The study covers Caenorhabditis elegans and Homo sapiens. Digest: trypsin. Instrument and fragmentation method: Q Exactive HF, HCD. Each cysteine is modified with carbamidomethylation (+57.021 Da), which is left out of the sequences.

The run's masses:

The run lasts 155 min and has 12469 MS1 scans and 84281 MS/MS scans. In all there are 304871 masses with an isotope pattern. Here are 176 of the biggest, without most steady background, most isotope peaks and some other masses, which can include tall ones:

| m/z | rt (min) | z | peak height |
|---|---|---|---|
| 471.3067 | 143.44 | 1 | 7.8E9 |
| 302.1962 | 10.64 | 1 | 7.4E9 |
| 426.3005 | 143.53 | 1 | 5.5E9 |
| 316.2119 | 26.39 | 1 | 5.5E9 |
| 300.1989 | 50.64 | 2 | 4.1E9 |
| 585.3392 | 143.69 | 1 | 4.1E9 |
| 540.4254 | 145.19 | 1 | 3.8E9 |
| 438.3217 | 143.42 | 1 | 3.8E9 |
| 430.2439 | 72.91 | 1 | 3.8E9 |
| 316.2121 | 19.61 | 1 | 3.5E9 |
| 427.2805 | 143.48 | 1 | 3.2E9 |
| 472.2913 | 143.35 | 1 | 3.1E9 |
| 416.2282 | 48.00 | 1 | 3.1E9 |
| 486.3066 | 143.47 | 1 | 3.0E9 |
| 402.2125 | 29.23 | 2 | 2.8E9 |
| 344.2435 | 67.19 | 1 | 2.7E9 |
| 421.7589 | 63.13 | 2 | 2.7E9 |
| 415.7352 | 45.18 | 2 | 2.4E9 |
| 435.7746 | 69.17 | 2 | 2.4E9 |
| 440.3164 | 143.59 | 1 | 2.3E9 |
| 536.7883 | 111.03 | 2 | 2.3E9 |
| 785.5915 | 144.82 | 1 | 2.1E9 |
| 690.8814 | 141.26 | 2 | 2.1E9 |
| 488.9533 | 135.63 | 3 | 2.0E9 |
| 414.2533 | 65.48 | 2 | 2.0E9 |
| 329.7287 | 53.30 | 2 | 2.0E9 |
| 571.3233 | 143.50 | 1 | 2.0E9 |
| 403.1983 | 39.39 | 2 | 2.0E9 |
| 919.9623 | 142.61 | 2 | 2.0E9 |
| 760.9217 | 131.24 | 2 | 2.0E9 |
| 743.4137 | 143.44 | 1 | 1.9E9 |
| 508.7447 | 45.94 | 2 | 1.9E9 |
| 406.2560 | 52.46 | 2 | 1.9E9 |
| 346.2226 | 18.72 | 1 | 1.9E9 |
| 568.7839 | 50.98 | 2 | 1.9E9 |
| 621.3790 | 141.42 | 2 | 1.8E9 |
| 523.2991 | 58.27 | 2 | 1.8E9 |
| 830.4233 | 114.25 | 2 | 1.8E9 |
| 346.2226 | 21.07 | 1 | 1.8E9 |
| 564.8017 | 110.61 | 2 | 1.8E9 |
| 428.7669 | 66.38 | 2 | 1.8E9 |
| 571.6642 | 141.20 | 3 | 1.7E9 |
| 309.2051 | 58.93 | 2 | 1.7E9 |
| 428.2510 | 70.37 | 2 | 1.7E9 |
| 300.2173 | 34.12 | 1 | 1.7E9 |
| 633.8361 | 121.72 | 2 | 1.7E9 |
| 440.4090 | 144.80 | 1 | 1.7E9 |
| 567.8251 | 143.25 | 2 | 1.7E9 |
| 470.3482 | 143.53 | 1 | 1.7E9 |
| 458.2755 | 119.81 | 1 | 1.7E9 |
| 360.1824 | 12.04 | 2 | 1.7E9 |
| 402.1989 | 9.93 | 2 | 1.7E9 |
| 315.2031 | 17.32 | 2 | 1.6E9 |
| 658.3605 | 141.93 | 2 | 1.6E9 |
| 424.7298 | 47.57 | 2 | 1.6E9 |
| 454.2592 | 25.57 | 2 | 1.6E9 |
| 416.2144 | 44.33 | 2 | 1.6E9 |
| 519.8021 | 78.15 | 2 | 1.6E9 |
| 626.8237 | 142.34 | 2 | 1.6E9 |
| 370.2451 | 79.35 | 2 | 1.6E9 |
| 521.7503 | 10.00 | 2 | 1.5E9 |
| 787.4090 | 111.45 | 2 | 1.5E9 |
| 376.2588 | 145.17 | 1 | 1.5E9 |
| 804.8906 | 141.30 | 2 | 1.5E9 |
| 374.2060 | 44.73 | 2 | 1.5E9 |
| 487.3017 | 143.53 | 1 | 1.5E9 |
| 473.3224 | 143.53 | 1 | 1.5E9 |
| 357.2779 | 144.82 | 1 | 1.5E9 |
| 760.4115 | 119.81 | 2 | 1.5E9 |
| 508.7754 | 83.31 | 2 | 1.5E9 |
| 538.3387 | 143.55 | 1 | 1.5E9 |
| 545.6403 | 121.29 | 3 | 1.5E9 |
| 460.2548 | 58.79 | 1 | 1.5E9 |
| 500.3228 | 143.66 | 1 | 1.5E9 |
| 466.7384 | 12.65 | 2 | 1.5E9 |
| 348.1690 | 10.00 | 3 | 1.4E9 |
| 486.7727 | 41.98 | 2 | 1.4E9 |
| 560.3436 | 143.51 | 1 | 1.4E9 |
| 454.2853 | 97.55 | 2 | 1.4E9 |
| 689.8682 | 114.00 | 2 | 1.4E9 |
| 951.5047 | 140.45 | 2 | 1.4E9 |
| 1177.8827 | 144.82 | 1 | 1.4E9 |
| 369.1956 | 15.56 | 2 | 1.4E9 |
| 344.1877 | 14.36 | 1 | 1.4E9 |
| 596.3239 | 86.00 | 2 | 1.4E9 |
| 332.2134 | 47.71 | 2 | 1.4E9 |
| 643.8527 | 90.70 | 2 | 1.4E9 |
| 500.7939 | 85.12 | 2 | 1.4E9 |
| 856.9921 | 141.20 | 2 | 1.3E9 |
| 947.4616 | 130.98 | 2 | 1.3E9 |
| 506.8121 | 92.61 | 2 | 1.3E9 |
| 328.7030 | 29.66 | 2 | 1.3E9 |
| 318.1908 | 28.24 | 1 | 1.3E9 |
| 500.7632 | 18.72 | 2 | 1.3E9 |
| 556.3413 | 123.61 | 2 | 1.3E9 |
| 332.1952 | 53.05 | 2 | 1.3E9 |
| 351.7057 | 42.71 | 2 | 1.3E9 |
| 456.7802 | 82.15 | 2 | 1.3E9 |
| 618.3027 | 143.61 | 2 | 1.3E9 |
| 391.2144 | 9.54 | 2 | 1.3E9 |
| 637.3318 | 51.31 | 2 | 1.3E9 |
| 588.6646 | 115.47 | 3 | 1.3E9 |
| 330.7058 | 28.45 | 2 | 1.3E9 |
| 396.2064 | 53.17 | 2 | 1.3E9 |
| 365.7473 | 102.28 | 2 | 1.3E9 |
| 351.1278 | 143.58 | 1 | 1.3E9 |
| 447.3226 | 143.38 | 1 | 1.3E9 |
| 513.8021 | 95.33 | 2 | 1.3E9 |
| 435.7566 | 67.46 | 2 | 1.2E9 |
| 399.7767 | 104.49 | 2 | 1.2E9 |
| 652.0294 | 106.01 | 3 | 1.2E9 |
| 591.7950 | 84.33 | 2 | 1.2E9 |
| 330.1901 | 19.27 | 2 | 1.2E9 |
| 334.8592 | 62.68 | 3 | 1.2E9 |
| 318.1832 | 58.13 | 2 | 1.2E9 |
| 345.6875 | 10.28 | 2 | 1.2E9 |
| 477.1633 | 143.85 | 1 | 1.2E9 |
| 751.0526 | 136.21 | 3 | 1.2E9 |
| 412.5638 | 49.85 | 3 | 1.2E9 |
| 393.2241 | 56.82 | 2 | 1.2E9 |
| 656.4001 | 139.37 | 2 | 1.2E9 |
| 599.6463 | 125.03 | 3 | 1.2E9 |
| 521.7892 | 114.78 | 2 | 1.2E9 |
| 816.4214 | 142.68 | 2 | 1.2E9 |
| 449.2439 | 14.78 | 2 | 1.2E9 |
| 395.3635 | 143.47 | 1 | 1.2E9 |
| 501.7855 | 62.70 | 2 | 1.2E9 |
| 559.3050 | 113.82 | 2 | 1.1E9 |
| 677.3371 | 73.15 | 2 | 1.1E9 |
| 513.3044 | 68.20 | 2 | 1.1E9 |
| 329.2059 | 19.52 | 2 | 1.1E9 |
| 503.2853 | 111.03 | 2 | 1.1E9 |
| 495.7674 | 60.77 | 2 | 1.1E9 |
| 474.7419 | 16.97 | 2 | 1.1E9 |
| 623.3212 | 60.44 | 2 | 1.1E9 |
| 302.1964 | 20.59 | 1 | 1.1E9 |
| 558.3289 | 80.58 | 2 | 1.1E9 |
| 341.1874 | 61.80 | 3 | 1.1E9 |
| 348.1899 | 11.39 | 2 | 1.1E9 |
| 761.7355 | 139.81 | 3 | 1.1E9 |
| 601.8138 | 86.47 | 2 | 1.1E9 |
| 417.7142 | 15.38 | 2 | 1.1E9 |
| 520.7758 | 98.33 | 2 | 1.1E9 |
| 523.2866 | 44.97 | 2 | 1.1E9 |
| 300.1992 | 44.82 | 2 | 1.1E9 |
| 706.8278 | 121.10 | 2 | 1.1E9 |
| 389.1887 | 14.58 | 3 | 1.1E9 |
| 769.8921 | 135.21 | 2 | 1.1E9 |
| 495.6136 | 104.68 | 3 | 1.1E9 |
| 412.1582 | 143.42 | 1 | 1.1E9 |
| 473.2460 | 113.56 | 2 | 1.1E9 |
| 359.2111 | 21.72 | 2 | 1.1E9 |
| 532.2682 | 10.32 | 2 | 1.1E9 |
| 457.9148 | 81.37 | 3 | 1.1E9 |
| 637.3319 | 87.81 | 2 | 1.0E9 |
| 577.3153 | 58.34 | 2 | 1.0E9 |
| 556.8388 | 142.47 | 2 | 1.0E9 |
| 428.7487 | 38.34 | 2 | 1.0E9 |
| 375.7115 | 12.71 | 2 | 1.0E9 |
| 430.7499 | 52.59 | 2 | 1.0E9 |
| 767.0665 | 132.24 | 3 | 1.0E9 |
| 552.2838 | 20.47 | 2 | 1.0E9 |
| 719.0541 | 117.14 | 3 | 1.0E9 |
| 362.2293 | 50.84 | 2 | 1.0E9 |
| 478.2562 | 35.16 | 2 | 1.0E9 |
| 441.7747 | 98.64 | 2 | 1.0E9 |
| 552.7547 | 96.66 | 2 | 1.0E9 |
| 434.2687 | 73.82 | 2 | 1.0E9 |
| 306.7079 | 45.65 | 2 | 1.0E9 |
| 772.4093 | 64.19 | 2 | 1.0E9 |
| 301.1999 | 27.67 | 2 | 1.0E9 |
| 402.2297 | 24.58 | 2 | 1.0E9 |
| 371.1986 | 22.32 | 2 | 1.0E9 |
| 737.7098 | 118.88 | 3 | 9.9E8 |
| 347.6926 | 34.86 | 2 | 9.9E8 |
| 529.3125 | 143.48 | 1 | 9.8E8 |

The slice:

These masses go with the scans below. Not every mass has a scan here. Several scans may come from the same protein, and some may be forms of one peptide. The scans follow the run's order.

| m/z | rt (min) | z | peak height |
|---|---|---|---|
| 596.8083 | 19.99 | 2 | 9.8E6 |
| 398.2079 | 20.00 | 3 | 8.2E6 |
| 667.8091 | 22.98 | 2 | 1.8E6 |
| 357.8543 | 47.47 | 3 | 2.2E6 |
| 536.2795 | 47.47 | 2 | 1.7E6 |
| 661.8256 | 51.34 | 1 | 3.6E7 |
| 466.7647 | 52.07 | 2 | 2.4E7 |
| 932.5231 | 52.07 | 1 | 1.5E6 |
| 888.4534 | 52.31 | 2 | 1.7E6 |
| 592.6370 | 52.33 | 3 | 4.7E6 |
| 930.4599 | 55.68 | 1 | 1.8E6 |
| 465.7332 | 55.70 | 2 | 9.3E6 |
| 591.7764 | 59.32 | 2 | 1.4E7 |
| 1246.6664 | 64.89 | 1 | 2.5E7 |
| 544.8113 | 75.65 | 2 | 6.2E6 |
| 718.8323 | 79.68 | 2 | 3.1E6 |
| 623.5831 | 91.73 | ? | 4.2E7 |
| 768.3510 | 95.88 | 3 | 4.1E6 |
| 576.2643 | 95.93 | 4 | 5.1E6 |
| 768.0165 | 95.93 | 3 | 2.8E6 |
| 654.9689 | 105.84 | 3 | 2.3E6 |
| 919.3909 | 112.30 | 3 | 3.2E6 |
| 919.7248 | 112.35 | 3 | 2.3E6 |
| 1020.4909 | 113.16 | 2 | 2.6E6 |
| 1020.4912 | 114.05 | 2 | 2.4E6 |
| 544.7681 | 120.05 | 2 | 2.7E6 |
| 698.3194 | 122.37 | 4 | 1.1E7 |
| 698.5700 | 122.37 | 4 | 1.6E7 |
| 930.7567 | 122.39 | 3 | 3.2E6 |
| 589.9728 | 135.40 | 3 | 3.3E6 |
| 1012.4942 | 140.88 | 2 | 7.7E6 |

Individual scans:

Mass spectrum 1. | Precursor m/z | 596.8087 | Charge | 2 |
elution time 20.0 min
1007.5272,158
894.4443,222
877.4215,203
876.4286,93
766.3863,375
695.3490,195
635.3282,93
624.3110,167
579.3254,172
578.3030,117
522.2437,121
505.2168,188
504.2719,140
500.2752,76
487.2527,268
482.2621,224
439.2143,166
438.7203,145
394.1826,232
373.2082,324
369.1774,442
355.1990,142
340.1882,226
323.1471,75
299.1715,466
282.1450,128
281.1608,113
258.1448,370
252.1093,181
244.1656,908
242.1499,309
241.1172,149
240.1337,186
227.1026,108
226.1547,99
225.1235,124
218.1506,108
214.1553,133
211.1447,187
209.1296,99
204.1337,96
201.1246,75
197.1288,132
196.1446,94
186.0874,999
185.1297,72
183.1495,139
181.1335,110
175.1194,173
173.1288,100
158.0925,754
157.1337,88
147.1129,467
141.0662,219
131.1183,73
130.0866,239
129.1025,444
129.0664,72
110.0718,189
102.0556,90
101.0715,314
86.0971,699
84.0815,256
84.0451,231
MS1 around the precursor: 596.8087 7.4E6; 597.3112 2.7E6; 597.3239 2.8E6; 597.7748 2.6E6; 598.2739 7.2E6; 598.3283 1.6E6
Ions assigned: y1 147.1129; y3 373.2082; y4 487.2527; y5 624.3110; y6 695.3490; y7 766.3863; y8 894.4443; y9 1007.5272; y9^2 504.2719; b2 186.0874; b3 299.1715; y1-18 129.1025; y1-17 130.0866; y2-18 258.1448; y3-18 355.1990; y8-18 876.4286; y8-17 877.4215; y8-18^2 438.7203; y8-17^2 439.2143; b3-18 281.1608; b3-17 282.1450; a2 158.0925; int AL-28 157.1337; int AL 185.1297; int LQ-28 214.1553; int PE 227.1026; int LQ 242.1499; int HN 252.1093; int AHN 323.1471; int AAHN 394.1826; Imm-E-18 84.0451; Imm-K-17 84.0815; Imm-L/I 86.0971; Imm-Q 101.0715; Imm-E 102.0556; Imm-H 110.0718
Candidate sequences:
1) NALQAAHNPEK, high, 99%
From: Thioredoxin domain-containing protein (erp-44.1, Q304D5)

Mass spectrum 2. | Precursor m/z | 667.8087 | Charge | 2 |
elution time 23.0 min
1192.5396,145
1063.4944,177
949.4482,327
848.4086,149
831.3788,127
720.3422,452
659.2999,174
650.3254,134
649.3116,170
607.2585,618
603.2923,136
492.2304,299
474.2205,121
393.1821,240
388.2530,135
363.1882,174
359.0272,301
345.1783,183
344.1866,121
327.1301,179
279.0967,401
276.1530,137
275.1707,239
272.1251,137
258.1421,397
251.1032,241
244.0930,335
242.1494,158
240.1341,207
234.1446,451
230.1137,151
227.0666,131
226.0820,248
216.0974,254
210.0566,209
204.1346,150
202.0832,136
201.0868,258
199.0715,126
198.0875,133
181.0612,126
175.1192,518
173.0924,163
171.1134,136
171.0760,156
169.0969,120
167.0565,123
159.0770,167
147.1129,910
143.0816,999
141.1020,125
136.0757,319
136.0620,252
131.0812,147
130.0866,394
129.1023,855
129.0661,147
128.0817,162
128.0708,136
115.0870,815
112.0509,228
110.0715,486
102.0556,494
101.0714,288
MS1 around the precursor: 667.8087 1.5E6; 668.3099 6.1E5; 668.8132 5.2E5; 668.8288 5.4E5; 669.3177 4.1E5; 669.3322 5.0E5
Ions assigned: y1 147.1129; y2 234.1446; y3 363.1882; y4 492.2304; y5 607.2585; y6 720.3422; y7 848.4086; y8 949.4482; y9 1063.4944; y10 1192.5396; b2 143.0816; b3 272.1251; y1-18 129.1023; y1-17 130.0866; y3-18 345.1783; y4-18 474.2205; y7-17 831.3788; a2 115.0870; parent-17^2 659.2999; Imm-Q 101.0714; Imm-E 102.0556
Candidate sequences:
1) AAENTQIDEESK, high, 99%
From: Ig-like domain-containing protein (mrps-27, G5ECC9)

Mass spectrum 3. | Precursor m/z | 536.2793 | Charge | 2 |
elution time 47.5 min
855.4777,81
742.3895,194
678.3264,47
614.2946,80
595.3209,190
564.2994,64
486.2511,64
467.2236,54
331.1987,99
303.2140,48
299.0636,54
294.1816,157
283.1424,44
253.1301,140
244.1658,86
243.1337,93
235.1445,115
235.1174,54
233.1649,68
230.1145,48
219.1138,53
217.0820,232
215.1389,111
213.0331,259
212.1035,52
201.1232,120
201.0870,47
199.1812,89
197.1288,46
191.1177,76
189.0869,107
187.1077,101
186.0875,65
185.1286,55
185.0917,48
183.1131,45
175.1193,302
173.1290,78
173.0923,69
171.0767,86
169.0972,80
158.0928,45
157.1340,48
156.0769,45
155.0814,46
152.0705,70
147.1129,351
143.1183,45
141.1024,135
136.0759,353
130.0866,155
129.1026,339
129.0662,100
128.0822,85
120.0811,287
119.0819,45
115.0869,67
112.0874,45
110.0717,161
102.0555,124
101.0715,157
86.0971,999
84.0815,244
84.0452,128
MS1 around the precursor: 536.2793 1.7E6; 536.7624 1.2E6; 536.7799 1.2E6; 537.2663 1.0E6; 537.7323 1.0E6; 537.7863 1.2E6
Ions assigned: y1 147.1129; y2 303.2140; y4 595.3209; y5 742.3895; y6 855.4777; b2 217.0820; y1-18 129.1026; y1-17 130.0866; a2 189.0869; Imm-E-18 84.0452; Imm-K-17 84.0815; Imm-L/I 86.0971; Imm-E 102.0555; Imm-R-17 112.0874; Imm-F 120.0811; Imm-Y 136.0759
Candidate sequences:
1) TDLFYERK, high, 99%
From: PHD finger-like domain-containing protein 5A (PHF5A, Q7RTV0, Homo sapiens)

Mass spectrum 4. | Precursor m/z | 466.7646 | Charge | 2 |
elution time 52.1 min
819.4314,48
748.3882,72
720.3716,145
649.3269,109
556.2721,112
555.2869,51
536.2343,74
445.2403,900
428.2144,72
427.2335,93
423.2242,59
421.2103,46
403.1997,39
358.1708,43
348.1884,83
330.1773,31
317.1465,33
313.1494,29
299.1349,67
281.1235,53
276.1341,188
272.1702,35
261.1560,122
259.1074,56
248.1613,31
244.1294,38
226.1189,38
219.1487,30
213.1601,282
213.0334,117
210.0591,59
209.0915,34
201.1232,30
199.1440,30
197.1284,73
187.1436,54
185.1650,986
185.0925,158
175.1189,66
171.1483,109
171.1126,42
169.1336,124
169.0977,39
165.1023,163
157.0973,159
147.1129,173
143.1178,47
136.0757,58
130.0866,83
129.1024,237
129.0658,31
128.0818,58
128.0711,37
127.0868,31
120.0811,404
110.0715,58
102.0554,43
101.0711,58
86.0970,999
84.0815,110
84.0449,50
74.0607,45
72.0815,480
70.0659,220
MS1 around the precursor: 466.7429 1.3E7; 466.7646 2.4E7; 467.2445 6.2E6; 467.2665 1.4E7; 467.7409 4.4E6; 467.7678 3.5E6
Ions assigned: y1 147.1129; y2 261.1560; y3 348.1884; y4 445.2403; y6 720.3716; y7 819.4314; b2 213.1601; y1-18 129.1024; y1-17 130.0866; y2-17 244.1294; y3-18 330.1773; y4-18 427.2335; y4-17 428.2144; y5-18 555.2869; y5-17 556.2721; a2 185.1650; int PS-28 157.0973; int PS 185.0925; int QP 226.1189; int FQ 276.1341; int PSN-18 281.1235; int PSN 299.1349; int QPS 313.1494; Imm-P 70.0659; Imm-V 72.0815; Imm-Q-17 84.0449; Imm-K-17 84.0815; Imm-L/I 86.0970; Imm-Q 101.0711; Imm-F 120.0811
Candidate sequences:
1) LVFQPSNK, high, 99%
From: Thioredoxin domain-containing protein (erp-44.1, Q304D5)

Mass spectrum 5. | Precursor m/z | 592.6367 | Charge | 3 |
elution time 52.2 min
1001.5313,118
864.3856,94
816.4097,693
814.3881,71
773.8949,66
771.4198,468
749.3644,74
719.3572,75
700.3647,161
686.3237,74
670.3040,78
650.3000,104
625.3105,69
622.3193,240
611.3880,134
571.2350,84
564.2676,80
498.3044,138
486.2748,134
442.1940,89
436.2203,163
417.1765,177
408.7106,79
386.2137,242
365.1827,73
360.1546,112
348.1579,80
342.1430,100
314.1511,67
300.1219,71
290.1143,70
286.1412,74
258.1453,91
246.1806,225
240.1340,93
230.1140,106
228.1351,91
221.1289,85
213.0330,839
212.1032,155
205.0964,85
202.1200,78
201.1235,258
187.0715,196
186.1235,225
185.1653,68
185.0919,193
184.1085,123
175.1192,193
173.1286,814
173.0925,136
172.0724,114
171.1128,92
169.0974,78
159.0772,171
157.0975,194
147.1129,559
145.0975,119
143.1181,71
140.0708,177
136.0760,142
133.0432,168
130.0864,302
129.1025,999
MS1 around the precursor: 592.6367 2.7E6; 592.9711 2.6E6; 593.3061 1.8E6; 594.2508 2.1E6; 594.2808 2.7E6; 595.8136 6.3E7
Ions assigned: y1 147.1129; y2 246.1806; y6 719.3572; y7 816.4097; y7^2 408.7106; y9 1001.5313; y12^2 622.3193; y14^2 700.3647; y15^2 773.8949; b2 230.1140; y1-18 129.1025; y1-17 130.0864; b2-18 212.1032; b3-17 360.1546; b4-17 417.1765; b7-18 686.3237; b9-18 814.3881; a2 202.1200; int PTQD 442.1940; int PTQDE 571.2350; int PTQDEV 670.3040
Candidate sequences:
1) QTFGVGNAGKPTQDEVK, high, 99%
From: ATP-dependent zinc metalloprotease YME1 homolog (ymel-1, P54813)

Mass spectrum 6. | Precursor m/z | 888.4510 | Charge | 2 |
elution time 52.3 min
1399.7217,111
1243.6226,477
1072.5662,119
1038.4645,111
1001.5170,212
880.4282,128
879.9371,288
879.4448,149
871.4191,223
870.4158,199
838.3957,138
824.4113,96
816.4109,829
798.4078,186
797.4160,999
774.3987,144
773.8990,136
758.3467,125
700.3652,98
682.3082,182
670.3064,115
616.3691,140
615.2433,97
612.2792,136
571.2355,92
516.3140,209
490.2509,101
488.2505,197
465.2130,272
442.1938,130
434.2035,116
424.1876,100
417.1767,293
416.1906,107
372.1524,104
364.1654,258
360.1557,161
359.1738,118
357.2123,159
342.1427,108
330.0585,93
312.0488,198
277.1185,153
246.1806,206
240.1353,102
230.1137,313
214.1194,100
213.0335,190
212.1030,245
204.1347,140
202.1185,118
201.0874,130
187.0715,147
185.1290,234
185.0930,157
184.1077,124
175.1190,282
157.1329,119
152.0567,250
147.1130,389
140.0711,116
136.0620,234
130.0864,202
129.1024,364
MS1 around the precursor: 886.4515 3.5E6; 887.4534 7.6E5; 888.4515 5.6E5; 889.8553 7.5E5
The same neutral mass as scan 5, at another charge and at about the same time. Shared peaks include that scan's b2, y1, y2, y7, y9, y14^2 and y15^2.
Ions assigned: y1 147.1130; y2 246.1806; y4 490.2509; y7 816.4109; y9 1001.5170; y10 1072.5662; y12 1243.6226; y14 1399.7217; y14^2 700.3652; y15^2 773.8990; y16^2 824.4113; b2 230.1137; b4 434.2035; y1-18 129.1024; y1-17 130.0864; y3-18 357.2123; y7-18 798.4078; b2-18 212.1030; b3-18 359.1738; b3-17 360.1557; b4-18 416.1906; b4-17 417.1767; b8-17 758.3467; a2 202.1185; parent-18^2 879.4448; parent-17^2 879.9371; int GVG 214.1194; int PTQD 442.1938; int PTQDE 571.2355; int PTQDEV 670.3064; y15^2 isotope 774.3987
Candidate sequences:
1) QTFGVGNAGKPTQDEVK, high, 99%
From: ATP-dependent zinc metalloprotease YME1 homolog (ymel-1, P54813)

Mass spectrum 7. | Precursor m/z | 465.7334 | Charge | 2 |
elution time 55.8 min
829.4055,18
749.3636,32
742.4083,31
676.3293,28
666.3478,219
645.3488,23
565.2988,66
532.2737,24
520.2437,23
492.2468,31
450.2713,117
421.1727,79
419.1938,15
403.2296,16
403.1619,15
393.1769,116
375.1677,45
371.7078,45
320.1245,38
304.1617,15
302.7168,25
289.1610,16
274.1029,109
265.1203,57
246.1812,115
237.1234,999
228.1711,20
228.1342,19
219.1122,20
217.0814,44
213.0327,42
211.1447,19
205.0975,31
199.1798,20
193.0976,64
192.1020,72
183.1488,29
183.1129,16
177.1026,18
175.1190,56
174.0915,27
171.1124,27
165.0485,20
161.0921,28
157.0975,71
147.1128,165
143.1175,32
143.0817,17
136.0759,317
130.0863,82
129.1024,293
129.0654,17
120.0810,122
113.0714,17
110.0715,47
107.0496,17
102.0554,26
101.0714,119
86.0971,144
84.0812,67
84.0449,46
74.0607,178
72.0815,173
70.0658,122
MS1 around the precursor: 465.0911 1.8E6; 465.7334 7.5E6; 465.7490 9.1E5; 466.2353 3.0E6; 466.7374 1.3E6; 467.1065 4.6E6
Ions assigned: y1 147.1128; y2 246.1812; y4 450.2713; y5 565.2988; y6 666.3478; y7 829.4055; b2 265.1203; y1-18 129.1024; y1-17 130.0863; y2-18 228.1711; a1 74.0607; a2 237.1234; int GF-28 177.1026; int GF 205.0975; int TD 217.0814; int TDG 274.1029; int DGF 320.1245; int DGFV 419.1938; int TDGF 421.1727; Imm-V 72.0815; Imm-K-17 84.0812; Imm-F 120.0810; Imm-Y 136.0759
Candidate sequences:
1) TYTDGFVK, high, 99%
From: ATP-dependent zinc metalloprotease YME1 homolog (ymel-1, P54813)

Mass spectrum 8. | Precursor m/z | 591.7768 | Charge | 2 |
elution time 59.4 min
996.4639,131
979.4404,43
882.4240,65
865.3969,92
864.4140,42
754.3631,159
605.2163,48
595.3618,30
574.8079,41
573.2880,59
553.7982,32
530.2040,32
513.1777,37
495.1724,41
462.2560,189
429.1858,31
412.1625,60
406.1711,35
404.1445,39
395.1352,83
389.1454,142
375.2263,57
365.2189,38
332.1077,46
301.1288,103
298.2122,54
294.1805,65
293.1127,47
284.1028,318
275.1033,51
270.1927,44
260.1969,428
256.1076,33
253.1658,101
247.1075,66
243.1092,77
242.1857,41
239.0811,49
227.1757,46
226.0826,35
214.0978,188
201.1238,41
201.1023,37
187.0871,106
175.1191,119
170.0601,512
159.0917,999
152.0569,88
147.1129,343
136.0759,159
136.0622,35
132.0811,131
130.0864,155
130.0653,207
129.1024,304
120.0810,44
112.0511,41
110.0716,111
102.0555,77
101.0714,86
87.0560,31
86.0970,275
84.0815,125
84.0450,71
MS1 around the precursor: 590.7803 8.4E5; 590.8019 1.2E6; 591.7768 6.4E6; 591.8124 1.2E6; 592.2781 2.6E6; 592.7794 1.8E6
Ions assigned: y1 147.1129; y2 260.1969; y3 375.2263; y4 462.2560; y6 754.3631; y7 882.4240; y8 996.4639; b2 301.1288; b3 429.1858; y1-18 129.1024; y1-17 130.0864; y2-18 242.1857; y5-18 573.2880; y7-18 864.4140; y7-17 865.3969; y8-17 979.4404; b2-17 284.1028; b3-17 412.1625; int NQ 243.1092; int YE-18 275.1033; int YE 293.1127; int ESD 332.1077; int NQY 406.1711; int YESD 495.1724; Imm-E-18 84.0450; Imm-K-17 84.0815; Imm-L/I 86.0970; Imm-N 87.0560; Imm-Q 101.0714; Imm-E 102.0555; Imm-Y 136.0759; Imm-W 159.0917
Candidate sequences:
1) WNQYESDLK, high, 99%
From: ATP-dependent zinc metalloprotease YME1 homolog (ymel-1, P54813)

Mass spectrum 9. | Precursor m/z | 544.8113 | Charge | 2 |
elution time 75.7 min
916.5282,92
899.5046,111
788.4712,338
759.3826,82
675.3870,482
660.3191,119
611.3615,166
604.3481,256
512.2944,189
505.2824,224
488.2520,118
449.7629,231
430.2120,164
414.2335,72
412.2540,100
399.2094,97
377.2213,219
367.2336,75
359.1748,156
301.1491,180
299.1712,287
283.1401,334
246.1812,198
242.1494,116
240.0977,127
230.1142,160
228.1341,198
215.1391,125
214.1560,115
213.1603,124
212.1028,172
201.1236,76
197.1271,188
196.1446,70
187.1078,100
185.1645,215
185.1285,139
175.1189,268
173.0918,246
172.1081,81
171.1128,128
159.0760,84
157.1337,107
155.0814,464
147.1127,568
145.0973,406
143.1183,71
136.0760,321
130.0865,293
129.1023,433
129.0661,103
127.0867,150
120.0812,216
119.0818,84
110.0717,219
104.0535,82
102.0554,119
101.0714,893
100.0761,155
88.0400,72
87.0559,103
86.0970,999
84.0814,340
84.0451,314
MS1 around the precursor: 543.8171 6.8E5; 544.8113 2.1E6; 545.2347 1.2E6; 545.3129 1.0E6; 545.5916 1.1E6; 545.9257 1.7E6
Ions assigned: y1 147.1127; y2 246.1812; y3 377.2213; y4 505.2824; y5 604.3481; y6 675.3870; y7 788.4712; y8 916.5282; b2 173.0918; b3 301.1491; b4 414.2335; y1-18 129.1023; y1-17 130.0865; y4-17 488.2520; y8-17 899.5046; b2-18 155.0814; b3-18 283.1401; a2 145.0973; int AV-28 143.1183; int LA-28 157.1337; int AV 171.1128; int LA 185.1285; int TQ-18 212.1028; int QL-28 214.1560; int VQ 228.1341; int TQ 230.1142; int QL 242.1494; int AVQ 299.1712; int VQM 359.1748; int QLAV 412.2540; int AVQM 430.2120; Imm-Q-17 84.0451; Imm-K-17 84.0814; Imm-L/I 86.0970; Imm-Q 101.0714; Imm-M 104.0535
Candidate sequences:
1) ATQLAVQMVK, high, 99%
From: ATP-dependent zinc metalloprotease YME1 homolog (ymel-1, P54813)

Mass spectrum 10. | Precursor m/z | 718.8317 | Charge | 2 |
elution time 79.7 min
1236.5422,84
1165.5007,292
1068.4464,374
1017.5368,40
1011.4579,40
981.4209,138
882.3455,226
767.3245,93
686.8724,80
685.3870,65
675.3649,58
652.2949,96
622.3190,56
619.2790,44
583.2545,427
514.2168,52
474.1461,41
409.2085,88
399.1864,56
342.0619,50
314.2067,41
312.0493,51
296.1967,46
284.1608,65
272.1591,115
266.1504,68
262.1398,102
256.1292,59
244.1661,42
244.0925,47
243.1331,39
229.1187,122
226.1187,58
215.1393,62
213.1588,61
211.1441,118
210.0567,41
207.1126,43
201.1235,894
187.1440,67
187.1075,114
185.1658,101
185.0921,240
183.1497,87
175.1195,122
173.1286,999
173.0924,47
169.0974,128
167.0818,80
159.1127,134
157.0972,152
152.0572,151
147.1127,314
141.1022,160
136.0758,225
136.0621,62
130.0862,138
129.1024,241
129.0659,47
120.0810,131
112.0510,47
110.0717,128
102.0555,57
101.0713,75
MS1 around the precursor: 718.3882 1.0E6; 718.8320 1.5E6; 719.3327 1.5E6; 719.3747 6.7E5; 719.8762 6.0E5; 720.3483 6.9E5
Ions assigned: y1 147.1127; y2 262.1398; y3 409.2085; y5 652.2949; y6 767.3245; y7 882.3455; y8 981.4209; y9 1068.4464; y10 1165.5007; y10^2 583.2545; y11 1236.5422; b2 201.1235; b3 272.1591; y1-18 129.1024; y1-17 130.0862; a2 173.1286; a3 244.1661; int AP-28 141.1022; int PS-28 157.0972; int SV-28 159.1127; int PS-18 167.0818; int AP 169.0974; int PS 185.0921; int SV 187.1075; int NE 244.0925; int APS 256.1292; int PSV-18 266.1504; int PSV 284.1608; int PSVD 399.1864; int DDNE 474.1461; int PSVDD 514.2168; Imm-E 102.0555; Imm-F 120.0810
Candidate sequences:
1) SIAPSVDDNEFDK, high, 99%
From: Spindle apparatus protein lin-5 (lin-5, P45970)

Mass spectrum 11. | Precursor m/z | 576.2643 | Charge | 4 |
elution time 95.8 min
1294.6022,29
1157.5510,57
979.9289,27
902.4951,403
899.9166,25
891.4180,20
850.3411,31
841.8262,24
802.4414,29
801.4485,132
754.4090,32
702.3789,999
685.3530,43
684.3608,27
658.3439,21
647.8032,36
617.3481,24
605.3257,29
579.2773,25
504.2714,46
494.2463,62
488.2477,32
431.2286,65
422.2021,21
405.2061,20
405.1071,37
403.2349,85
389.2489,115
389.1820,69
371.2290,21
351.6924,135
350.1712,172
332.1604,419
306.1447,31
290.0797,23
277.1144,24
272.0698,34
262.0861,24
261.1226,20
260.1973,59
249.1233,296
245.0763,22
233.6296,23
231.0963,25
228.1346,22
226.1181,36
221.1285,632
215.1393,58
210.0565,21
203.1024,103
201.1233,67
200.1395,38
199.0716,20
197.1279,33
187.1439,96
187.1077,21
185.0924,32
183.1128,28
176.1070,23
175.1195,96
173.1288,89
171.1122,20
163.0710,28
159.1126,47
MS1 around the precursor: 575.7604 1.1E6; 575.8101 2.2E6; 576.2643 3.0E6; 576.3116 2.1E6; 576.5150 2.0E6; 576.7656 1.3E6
Ions assigned: y2 260.1973; y4 504.2714; y5 617.3481; y6 754.4090; y10 1157.5510; y10^2 579.2773; y11 1294.6022; y11^2 647.8032; y15^2 899.9166; y16^2 979.9289; b2 215.1393; y3-18 371.2290; y15-17^2 891.4180; b2-18 197.1279; a2 187.1439
Candidate sequences:
1) ITECEDFLHSNSDHLDELK, fairly high, 90%
From: Sas10 C-terminal domain-containing protein (CELE_T01B7.5, Q22046)

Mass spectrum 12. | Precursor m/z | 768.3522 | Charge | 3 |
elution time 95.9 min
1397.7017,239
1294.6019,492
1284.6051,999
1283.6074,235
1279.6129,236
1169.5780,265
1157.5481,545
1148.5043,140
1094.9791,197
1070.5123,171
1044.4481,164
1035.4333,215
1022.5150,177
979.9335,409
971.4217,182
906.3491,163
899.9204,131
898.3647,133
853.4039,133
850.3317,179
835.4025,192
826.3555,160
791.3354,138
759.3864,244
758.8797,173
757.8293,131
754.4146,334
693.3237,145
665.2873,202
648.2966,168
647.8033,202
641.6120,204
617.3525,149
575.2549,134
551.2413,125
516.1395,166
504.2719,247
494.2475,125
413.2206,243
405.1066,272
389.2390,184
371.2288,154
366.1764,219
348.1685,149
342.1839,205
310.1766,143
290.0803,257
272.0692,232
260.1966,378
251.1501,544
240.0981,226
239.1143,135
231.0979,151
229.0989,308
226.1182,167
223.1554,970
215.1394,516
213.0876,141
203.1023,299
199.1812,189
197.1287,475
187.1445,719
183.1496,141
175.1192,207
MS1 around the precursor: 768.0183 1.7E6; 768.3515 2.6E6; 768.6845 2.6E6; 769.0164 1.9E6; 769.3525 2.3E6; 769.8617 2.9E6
Ions assigned: y2 260.1966; y3 389.2390; y4 504.2719; y5 617.3525; y6 754.4146; y9 1070.5123; y10 1157.5481; y11 1294.6019; y11^2 647.8033; y14^2 835.4025; y15^2 899.9204; y16^2 979.9335; y17^2 1044.4481; y18^2 1094.9791; b2 215.1394; y3-18 371.2288; y16-17^2 971.4217; y17-18^2 1035.4333; b2-18 197.1287; b11-17^2 665.2873; a2 187.1445; int DHL 366.1764; int CED 405.1066
Candidate sequences:
1) ITECEDFLHSNSDHLDELK at M+1, high, 99%
From: Sas10 C-terminal domain-containing protein (CELE_T01B7.5, Q22046)

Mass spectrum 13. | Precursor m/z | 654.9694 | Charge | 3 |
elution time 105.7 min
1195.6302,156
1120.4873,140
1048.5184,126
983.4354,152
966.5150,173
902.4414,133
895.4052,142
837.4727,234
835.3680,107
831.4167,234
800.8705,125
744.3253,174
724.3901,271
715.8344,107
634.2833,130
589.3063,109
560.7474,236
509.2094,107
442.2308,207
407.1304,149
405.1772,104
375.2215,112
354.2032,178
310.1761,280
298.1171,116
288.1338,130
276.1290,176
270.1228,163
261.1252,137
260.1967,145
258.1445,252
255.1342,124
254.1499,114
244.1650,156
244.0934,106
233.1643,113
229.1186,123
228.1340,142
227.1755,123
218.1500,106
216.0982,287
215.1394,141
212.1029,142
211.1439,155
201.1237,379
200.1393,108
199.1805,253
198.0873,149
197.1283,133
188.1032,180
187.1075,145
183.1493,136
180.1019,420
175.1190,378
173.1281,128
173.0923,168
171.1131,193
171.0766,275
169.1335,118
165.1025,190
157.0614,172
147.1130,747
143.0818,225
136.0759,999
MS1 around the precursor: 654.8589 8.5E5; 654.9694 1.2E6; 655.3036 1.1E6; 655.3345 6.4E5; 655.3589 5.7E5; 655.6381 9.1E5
Ions assigned: y1 147.1130; y2 310.1761; y8 983.4354; y9 1120.4873; y9^2 560.7474; y10^2 634.2833; y12^2 744.3253; y13^2 800.8705; b2 216.0982; b2-18 198.0873; a2 188.1032; Imm-Y 136.0759
Candidate sequences:
1) NTFIGYFHDENSVEYK, high, 99%
From: Thioredoxin domain-containing protein (erp-44.1, Q304D5)

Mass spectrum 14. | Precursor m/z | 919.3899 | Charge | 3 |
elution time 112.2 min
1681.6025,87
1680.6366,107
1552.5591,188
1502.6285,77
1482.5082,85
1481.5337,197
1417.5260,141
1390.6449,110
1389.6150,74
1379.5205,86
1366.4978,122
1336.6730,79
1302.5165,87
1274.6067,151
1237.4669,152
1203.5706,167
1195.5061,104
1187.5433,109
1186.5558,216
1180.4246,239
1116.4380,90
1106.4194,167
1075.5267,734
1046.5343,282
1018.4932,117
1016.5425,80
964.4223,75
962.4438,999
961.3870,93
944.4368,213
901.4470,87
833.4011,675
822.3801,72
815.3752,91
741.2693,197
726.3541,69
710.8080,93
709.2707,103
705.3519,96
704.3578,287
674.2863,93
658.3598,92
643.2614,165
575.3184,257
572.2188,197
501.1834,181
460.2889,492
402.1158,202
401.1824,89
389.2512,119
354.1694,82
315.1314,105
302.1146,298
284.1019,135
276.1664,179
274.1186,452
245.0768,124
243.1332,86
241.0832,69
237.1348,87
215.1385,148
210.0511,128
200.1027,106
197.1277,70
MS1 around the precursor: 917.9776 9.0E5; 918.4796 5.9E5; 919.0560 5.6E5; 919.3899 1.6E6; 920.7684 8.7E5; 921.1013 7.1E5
Ions assigned: y2 276.1664; y3 389.2512; y4 460.2889; y5 575.3184; y6 704.3578; y7 833.4011; y8 962.4438; y9 1075.5267; y10 1203.5706; y11 1274.6067; b2 302.1146; b9 1106.4194; b10 1237.4669; b11 1366.4978; b12 1481.5337; b12^2 741.2693; b13 1552.5591; b14 1680.6366; y8-18 944.4368; y10-17 1186.5558; b2-18 284.1019; b12-64 1417.5260; a2 274.1186; int LT-18 197.1277; int AQ 200.1027; int LT 215.1385; int LE 243.1332; int ED 245.0768; int DAQ 315.1314
Candidate sequences:
1) DWGGM[Oxidation]REEEMEDAQLEEEDALTR at M+1, medium, 75%
2) DWGGMREEEM[Oxidation]EDAQLEEEDALTR at M+1, very low, 20%
From: Sas10 C-terminal domain-containing protein (CELE_T01B7.5, Q22046)

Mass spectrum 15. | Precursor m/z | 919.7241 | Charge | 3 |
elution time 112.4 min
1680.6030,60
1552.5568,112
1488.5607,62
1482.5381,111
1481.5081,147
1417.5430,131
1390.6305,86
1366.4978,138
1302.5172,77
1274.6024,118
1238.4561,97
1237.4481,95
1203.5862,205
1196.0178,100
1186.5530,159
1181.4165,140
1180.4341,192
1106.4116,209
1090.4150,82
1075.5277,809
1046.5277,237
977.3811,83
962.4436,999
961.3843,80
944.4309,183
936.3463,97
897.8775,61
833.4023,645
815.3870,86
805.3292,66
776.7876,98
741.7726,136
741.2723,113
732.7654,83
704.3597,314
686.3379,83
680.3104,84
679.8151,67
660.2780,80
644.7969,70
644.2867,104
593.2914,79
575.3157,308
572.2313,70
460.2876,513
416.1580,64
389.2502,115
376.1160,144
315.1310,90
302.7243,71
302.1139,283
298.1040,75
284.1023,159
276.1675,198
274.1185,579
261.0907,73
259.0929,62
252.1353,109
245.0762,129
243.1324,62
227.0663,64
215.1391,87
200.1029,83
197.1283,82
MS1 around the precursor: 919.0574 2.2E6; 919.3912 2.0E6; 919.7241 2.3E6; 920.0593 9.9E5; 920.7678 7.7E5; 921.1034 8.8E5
Ions assigned: y2 276.1675; y3 389.2502; y4 460.2876; y5 575.3157; y6 704.3597; y7 833.4023; y8 962.4436; y9 1075.5277; y10 1203.5862; b2 302.1139; b4 416.1580; b8 977.3811; b9 1106.4116; b10 1237.4481; b11 1366.4978; b12^2 741.2723; b13 1552.5568; b13^2 776.7876; y6-18 686.3379; y7-18 815.3870; y8-18 944.4309; y10-17 1186.5530; y10-18^2 593.2914; b2-18 284.1023; b12-64 1417.5430; b12-17^2 732.7654; a2 274.1185; int LT-18 197.1283; int AQ 200.1029; int LT 215.1391; int ED-18 227.0663; int LE 243.1324; int ED 245.0762; int EE 259.0929; int EM 261.0907; int DAQ 315.1310; int MED 376.1160; b12^2 isotope 741.7726; b10 isotope 1238.4561
Candidate sequences:
1) DWGGM[Oxidation]REEEMEDAQLEEEDALTR at M+2, medium, 65%
2) DWGGMREEEM[Oxidation]EDAQLEEEDALTR at M+2, very low, 35%
From: Sas10 C-terminal domain-containing protein (CELE_T01B7.5, Q22046)

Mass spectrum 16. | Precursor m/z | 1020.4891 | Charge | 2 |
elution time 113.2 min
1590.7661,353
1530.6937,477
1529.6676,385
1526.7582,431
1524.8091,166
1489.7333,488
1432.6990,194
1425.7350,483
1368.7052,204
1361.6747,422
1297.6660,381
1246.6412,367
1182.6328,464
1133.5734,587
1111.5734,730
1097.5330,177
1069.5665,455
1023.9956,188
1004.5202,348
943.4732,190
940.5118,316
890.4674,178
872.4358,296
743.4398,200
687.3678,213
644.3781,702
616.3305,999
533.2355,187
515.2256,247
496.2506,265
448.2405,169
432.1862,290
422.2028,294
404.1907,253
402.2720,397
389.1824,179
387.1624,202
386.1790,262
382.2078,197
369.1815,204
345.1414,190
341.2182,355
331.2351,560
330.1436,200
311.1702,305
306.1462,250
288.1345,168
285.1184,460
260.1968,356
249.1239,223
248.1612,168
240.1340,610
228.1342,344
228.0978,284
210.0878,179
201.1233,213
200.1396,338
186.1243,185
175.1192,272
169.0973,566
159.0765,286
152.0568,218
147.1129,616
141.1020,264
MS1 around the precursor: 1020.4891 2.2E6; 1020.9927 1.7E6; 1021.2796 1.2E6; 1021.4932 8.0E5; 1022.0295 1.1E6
Ions assigned: y1 147.1129; y2 260.1968; y3 331.2351; y4 402.2720; y6 644.3781; y7 743.4398; y8 890.4674; y9 1004.5202; y10 1133.5734; y11 1246.6412; y12 1361.6747; y13 1432.6990; y14 1489.7333; y15 1590.7661; y10-64 1069.5665; y13-64 1368.7052; y14-64 1425.7350; b3-18 228.0978; b4-18 285.1184; b5-18 432.1862; b6-18 533.2355; int TGF-18 288.1345; int TGF 306.1462; int TGAD 345.1414
Candidate sequences:
1) GSTGFTGADIENM[Oxidation]VNQAALK, high, 99%
From: ATP-dependent zinc metalloprotease YME1 homolog (ymel-1, P54813)

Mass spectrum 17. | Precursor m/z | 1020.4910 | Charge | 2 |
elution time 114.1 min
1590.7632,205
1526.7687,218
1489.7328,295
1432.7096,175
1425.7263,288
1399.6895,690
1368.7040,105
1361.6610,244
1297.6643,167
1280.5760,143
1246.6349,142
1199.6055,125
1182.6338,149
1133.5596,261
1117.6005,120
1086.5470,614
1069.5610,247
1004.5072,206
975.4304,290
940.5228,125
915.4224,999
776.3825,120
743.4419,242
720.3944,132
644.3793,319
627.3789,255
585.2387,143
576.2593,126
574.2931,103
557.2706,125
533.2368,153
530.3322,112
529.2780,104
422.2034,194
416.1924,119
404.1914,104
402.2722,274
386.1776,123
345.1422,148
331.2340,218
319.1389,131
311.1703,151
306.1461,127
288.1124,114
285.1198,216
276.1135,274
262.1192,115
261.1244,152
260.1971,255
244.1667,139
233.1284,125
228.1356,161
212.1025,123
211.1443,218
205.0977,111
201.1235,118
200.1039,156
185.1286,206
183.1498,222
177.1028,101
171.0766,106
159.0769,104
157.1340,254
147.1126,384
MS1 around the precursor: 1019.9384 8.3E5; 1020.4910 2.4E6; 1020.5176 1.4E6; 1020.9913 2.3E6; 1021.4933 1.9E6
Same precursor as scan 16. Shared peaks include that scan's y7, y9, y10, y11, y12, y13, y14 and y15.
Ions assigned: y1 147.1126; y2 260.1971; y3 331.2340; y4 402.2722; y5 530.3322; y6 644.3793; y7 743.4419; y9 1004.5072; y10 1133.5596; y11 1246.6349; y12 1361.6610; y13 1432.7096; y14 1489.7328; y15 1590.7632; y9-64 940.5228; y10-64 1069.5610; y13-64 1368.7040; y14-64 1425.7263; b4-18 285.1198; b6-18 533.2368; int TGF 306.1461; int TGAD 345.1422
Candidate sequences:
1) GSTGFTGADIENM[Oxidation]VNQAALK, high, 99%
From: ATP-dependent zinc metalloprotease YME1 homolog (ymel-1, P54813)

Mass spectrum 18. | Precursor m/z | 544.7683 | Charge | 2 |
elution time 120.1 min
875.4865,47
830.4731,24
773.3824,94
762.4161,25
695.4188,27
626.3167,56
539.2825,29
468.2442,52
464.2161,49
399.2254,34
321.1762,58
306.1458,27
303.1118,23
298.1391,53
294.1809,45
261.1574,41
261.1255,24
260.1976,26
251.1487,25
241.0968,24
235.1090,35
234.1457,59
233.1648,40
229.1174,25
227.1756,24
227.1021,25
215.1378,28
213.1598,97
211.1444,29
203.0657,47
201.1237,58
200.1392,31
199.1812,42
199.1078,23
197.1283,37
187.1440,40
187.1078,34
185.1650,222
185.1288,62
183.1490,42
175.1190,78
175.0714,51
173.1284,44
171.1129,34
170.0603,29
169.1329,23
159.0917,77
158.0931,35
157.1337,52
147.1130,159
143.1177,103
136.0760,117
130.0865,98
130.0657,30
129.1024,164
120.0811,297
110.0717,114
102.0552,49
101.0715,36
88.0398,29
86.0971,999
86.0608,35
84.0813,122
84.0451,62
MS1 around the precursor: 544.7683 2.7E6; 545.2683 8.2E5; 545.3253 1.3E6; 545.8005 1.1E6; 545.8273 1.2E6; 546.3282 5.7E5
Ions assigned: y1 147.1130; y2 234.1457; y3 321.1762; y4 468.2442; y5 539.2825; y6 626.3167; y7 773.3824; b2 203.0657; y1-18 129.1024; y1-17 130.0865; b3-18 298.1391; a1 88.0398; a2 175.0714; int SI-28 173.1284; int SI 201.1237; int IF-28 233.1648; int FS 235.1090; int IF 261.1574; int FSA 306.1458; Imm-K-17 84.0813; Imm-L/I 86.0971; Imm-F 120.0811
Candidate sequences:
1) DSIFSAFSSK, high, 99%
From: Spindle apparatus protein lin-5 (lin-5, P45970)

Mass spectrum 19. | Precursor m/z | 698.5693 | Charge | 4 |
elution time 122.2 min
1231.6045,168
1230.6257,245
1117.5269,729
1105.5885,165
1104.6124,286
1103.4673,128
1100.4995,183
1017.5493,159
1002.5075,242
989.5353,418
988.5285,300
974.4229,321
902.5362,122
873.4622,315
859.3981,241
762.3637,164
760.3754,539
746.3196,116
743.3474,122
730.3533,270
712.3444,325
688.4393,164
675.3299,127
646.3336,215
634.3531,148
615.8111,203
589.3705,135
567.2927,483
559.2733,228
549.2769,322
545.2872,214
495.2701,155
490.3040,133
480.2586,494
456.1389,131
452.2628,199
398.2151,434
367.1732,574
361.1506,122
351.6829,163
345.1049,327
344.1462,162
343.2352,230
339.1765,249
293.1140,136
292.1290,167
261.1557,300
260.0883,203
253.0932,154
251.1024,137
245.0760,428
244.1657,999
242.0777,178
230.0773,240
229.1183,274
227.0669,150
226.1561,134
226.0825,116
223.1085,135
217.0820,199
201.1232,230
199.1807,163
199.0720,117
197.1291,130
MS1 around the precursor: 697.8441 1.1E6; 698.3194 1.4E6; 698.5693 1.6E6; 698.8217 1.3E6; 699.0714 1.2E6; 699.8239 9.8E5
Ions assigned: y2 261.1557; y3 398.2151; y4 545.2872; y5 646.3336; y6 760.3754; y7 873.4622; y8 1002.5075; y9 1117.5269; y9^2 559.2733; y10 1230.6257; y10^2 615.8111; b4 367.1732; b5 480.2586; b6 567.2927; b7 730.3533; b8 859.3981; b9 974.4229; b10 1103.4673; y6-17 743.3474; y9-17 1100.4995; b6-18 549.2769; b7-18 712.3444; a4 339.1765; a5 452.2628; int IS 201.1232; int ED-28 217.0820; int SY-28 223.1085; int ED-18 227.0669; int DL 229.1183; int ND 230.0773; int ED 245.0760; int SY 251.1024; int YE 293.1140; int DDL 344.1462; int NDD 345.1049
Candidate sequences:
1) ASAHISYEDENDDLIDEINTFHNK at M+1, high, 98%
From: Sas10 C-terminal domain-containing protein (CELE_T01B7.5, Q22046)

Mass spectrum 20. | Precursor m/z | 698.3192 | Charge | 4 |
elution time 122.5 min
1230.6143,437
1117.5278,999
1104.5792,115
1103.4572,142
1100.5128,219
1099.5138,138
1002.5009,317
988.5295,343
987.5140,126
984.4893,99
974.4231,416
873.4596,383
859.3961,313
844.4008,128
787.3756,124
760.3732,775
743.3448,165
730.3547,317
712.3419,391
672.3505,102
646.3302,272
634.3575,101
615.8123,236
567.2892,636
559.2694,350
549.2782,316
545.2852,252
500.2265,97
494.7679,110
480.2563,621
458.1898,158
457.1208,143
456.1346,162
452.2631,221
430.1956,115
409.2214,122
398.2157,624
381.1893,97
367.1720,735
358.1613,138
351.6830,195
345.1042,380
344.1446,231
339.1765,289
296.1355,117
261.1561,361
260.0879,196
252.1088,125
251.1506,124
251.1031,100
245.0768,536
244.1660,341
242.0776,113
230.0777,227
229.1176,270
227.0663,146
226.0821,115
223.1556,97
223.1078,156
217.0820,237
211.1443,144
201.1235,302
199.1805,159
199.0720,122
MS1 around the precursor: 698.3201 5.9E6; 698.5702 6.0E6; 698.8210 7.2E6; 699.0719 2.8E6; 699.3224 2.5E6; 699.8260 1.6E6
Ions assigned: y2 261.1561; y3 398.2157; y4 545.2852; y5 646.3302; y6 760.3732; y7 873.4596; y8 1002.5009; y9 1117.5278; y9^2 559.2694; y10 1230.6143; y10^2 615.8123; y11^2 672.3505; y13^2 787.3756; y14^2 844.4008; b4 367.1720; b5 480.2563; b6 567.2892; b7 730.3547; b8 859.3961; b8^2 430.1956; b9 974.4231; b10 1103.4572; y3-17 381.1893; y6-17 743.3448; y8-18 984.4893; y9-18 1099.5138; y9-17 1100.5128; b6-18 549.2782; b7-18 712.3419; a4 339.1765; a5 452.2631; int IS 201.1235; int ED-28 217.0820; int SY-28 223.1078; int HI-28 223.1556; int ED-18 227.0663; int DL 229.1176; int ND 230.0777; int ED 245.0768; int SY 251.1031; int HI 251.1506; int HN 252.1088; int SAH 296.1355; int DDL 344.1446; int NDD 345.1042; int IDE 358.1613; int SAHI 409.2214; int NDDL 458.1898; int NTFH 500.2265
Candidate sequences:
1) ASAHISYEDENDDLIDEINTFHNK, high, 99%
From: Sas10 C-terminal domain-containing protein (CELE_T01B7.5, Q22046)

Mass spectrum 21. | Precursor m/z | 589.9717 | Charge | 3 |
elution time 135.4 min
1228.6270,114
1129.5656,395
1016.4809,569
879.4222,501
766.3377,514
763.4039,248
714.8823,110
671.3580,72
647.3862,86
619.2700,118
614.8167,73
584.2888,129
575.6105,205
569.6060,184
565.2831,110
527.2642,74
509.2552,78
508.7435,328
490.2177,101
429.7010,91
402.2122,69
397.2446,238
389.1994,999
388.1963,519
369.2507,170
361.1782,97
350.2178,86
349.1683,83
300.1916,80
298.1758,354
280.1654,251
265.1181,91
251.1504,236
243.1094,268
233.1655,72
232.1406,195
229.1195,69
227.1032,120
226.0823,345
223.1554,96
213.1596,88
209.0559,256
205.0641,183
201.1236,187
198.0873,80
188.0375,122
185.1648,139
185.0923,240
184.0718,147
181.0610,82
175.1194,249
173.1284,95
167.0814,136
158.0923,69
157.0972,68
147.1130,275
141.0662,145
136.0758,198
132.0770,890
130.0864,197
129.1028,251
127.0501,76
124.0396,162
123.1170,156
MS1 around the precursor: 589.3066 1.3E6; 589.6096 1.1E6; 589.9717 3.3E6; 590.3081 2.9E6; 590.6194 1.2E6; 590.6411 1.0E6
Ions assigned: y1 175.1194; y2 232.1406; y5 619.2700; y6 766.3377; y7 879.4222; y8 1016.4809; y8^2 508.7435; y9 1129.5656; y9^2 565.2831; y10 1228.6270; y10^2 614.8167; y11^2 671.3580; y12^2 714.8823; y13^2 763.4039; b2 243.1094; y1-17 158.0923; b2-17 226.0823; int PSL-18 280.1654; int PSL 298.1758; int SLV 300.1916; int VLH 350.2178; int PSLV 397.2446; int HLFE 527.2642; int PSLVLH 647.3862
Candidate sequences:
1) NQPSLVLHLFEEEGR, high, 99%
From: ATP-dependent zinc metalloprotease YME1 homolog (ymel-1, P54813)

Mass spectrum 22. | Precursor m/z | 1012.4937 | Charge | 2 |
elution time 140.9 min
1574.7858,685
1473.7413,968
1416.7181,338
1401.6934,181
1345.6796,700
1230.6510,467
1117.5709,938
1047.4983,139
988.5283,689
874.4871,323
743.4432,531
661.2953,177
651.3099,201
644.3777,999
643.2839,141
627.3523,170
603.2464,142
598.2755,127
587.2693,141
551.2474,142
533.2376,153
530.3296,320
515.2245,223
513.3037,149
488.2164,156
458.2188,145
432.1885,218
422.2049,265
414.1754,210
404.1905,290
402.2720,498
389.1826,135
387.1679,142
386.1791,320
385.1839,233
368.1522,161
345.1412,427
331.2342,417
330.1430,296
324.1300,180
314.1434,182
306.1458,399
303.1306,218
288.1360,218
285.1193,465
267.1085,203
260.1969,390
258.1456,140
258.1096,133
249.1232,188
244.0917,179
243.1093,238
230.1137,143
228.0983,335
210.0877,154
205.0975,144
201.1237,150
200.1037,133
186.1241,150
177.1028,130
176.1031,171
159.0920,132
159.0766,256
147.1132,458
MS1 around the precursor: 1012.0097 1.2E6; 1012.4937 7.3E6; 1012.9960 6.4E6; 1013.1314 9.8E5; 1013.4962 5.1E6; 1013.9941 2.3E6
Against scan 16, the neutral mass is about 15.99 Da lighter. Recurring here: that scan's y1, y2, y3, y4, y6 and y7. Moved by the same mass: that scan's y8 to 874.4871, y9 to 988.5283, y10 to 1117.5709, y11 to 1230.6510, y12 to 1345.6796.
Ions assigned: y1 147.1132; y2 260.1969; y3 331.2342; y4 402.2720; y5 530.3296; y6 644.3777; y7 743.4432; y8 874.4871; y9 988.5283; y10 1117.5709; y11 1230.6510; y12 1345.6796; y13 1416.7181; y14 1473.7413; y15 1574.7858; b4 303.1306; b6 551.2474; y5-17 513.3037; y6-17 627.3523; b3-18 228.0983; b4-18 285.1193; b5-18 432.1885; b6-18 533.2376; b8-18 661.2953; int TG 159.0766; int GF-28 177.1028; int QA 200.1037; int GF 205.0975; int TGA 230.1137; int NQ 243.1093; int EN 244.0917; int FT 249.1232; int TGF-18 288.1360; int TGF 306.1458; int TGAD 345.1412; int NQAA 385.1839; int IENM 488.2164
Candidate sequences:
1) GSTGFTGADIENMVNQAALK, high, 99%
From: ATP-dependent zinc metalloprotease YME1 homolog (ymel-1, P54813)

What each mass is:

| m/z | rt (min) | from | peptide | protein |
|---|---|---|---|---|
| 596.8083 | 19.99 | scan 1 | NALQAAHNPEK | erp-44.1 |
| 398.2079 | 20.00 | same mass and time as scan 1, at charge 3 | NALQAAHNPEK | erp-44.1 |
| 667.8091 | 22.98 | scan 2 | AAENTQIDEESK | mrps-27 |
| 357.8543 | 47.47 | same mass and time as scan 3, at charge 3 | TDLFYERK | PHF5A |
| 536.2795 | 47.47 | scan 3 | TDLFYERK | PHF5A |
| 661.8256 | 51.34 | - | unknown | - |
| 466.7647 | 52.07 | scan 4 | LVFQPSNK | erp-44.1 |
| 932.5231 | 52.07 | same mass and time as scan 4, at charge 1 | LVFQPSNK | erp-44.1 |
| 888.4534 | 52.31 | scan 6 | QTFGVGNAGKPTQDEVK | ymel-1 |
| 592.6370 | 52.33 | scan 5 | QTFGVGNAGKPTQDEVK | ymel-1 |
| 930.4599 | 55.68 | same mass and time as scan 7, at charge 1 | TYTDGFVK | ymel-1 |
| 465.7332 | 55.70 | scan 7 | TYTDGFVK | ymel-1 |
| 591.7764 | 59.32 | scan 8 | WNQYESDLK | ymel-1 |
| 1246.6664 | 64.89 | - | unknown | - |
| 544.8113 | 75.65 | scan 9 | ATQLAVQMVK | ymel-1 |
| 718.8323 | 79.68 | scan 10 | SIAPSVDDNEFDK | lin-5 |
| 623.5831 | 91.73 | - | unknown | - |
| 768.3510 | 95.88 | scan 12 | ITECEDFLHSNSDHLDELK at M+1 | Sas10 C-terminal domain-containing protein (Q22046) |
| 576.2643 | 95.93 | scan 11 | ITECEDFLHSNSDHLDELK | Sas10 C-terminal domain-containing protein (Q22046) |
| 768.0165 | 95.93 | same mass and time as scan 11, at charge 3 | ITECEDFLHSNSDHLDELK | Sas10 C-terminal domain-containing protein (Q22046) |
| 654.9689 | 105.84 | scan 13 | NTFIGYFHDENSVEYK | erp-44.1 |
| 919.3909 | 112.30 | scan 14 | DWGGM[Oxidation]REEEMEDAQLEEEDALTR at M+1 (site uncertain) | Sas10 C-terminal domain-containing protein (Q22046) |
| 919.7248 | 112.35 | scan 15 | DWGGM[Oxidation]REEEMEDAQLEEEDALTR at M+2 (site uncertain) | Sas10 C-terminal domain-containing protein (Q22046) |
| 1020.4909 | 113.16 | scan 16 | GSTGFTGADIENM[Oxidation]VNQAALK | ymel-1 |
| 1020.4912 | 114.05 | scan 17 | GSTGFTGADIENM[Oxidation]VNQAALK | ymel-1 |
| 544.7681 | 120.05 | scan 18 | DSIFSAFSSK | lin-5 |
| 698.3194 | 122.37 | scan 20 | ASAHISYEDENDDLIDEINTFHNK | Sas10 C-terminal domain-containing protein (Q22046) |
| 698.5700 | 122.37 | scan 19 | ASAHISYEDENDDLIDEINTFHNK at M+1 | Sas10 C-terminal domain-containing protein (Q22046) |
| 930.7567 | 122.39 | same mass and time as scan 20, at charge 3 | ASAHISYEDENDDLIDEINTFHNK | Sas10 C-terminal domain-containing protein (Q22046) |
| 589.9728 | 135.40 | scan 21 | NQPSLVLHLFEEEGR | ymel-1 |
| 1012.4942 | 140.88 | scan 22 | GSTGFTGADIENMVNQAALK | ymel-1 |

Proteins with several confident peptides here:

- Scans 1, 4 and 13: 3 peptides of Thioredoxin domain-containing protein (erp-44.1, Q304D5). These scans cover residues 155-181 and 218-225 of its 411 residues.
- Scans 5, 6, 7, 8, 9, 16, 17, 21 and 22: 6 peptides of ATP-dependent zinc metalloprotease YME1 homolog (ymel-1, P54813). These scans cover residues 113-129, 154-162, 171-178, 446-465, 591-600 and 706-720 of its 723 residues.
- Scans 10 and 18: 2 peptides of Spindle apparatus protein lin-5 (lin-5, P45970). These scans cover residues 690-702 and 810-819 of its 821 residues.
- Scans 11, 12, 14, 15, 19 and 20: 3 peptides of Sas10 C-terminal domain-containing protein (CELE_T01B7.5, Q22046). These scans cover residues 8-31, 99-121 and 258-276 of its 407 residues.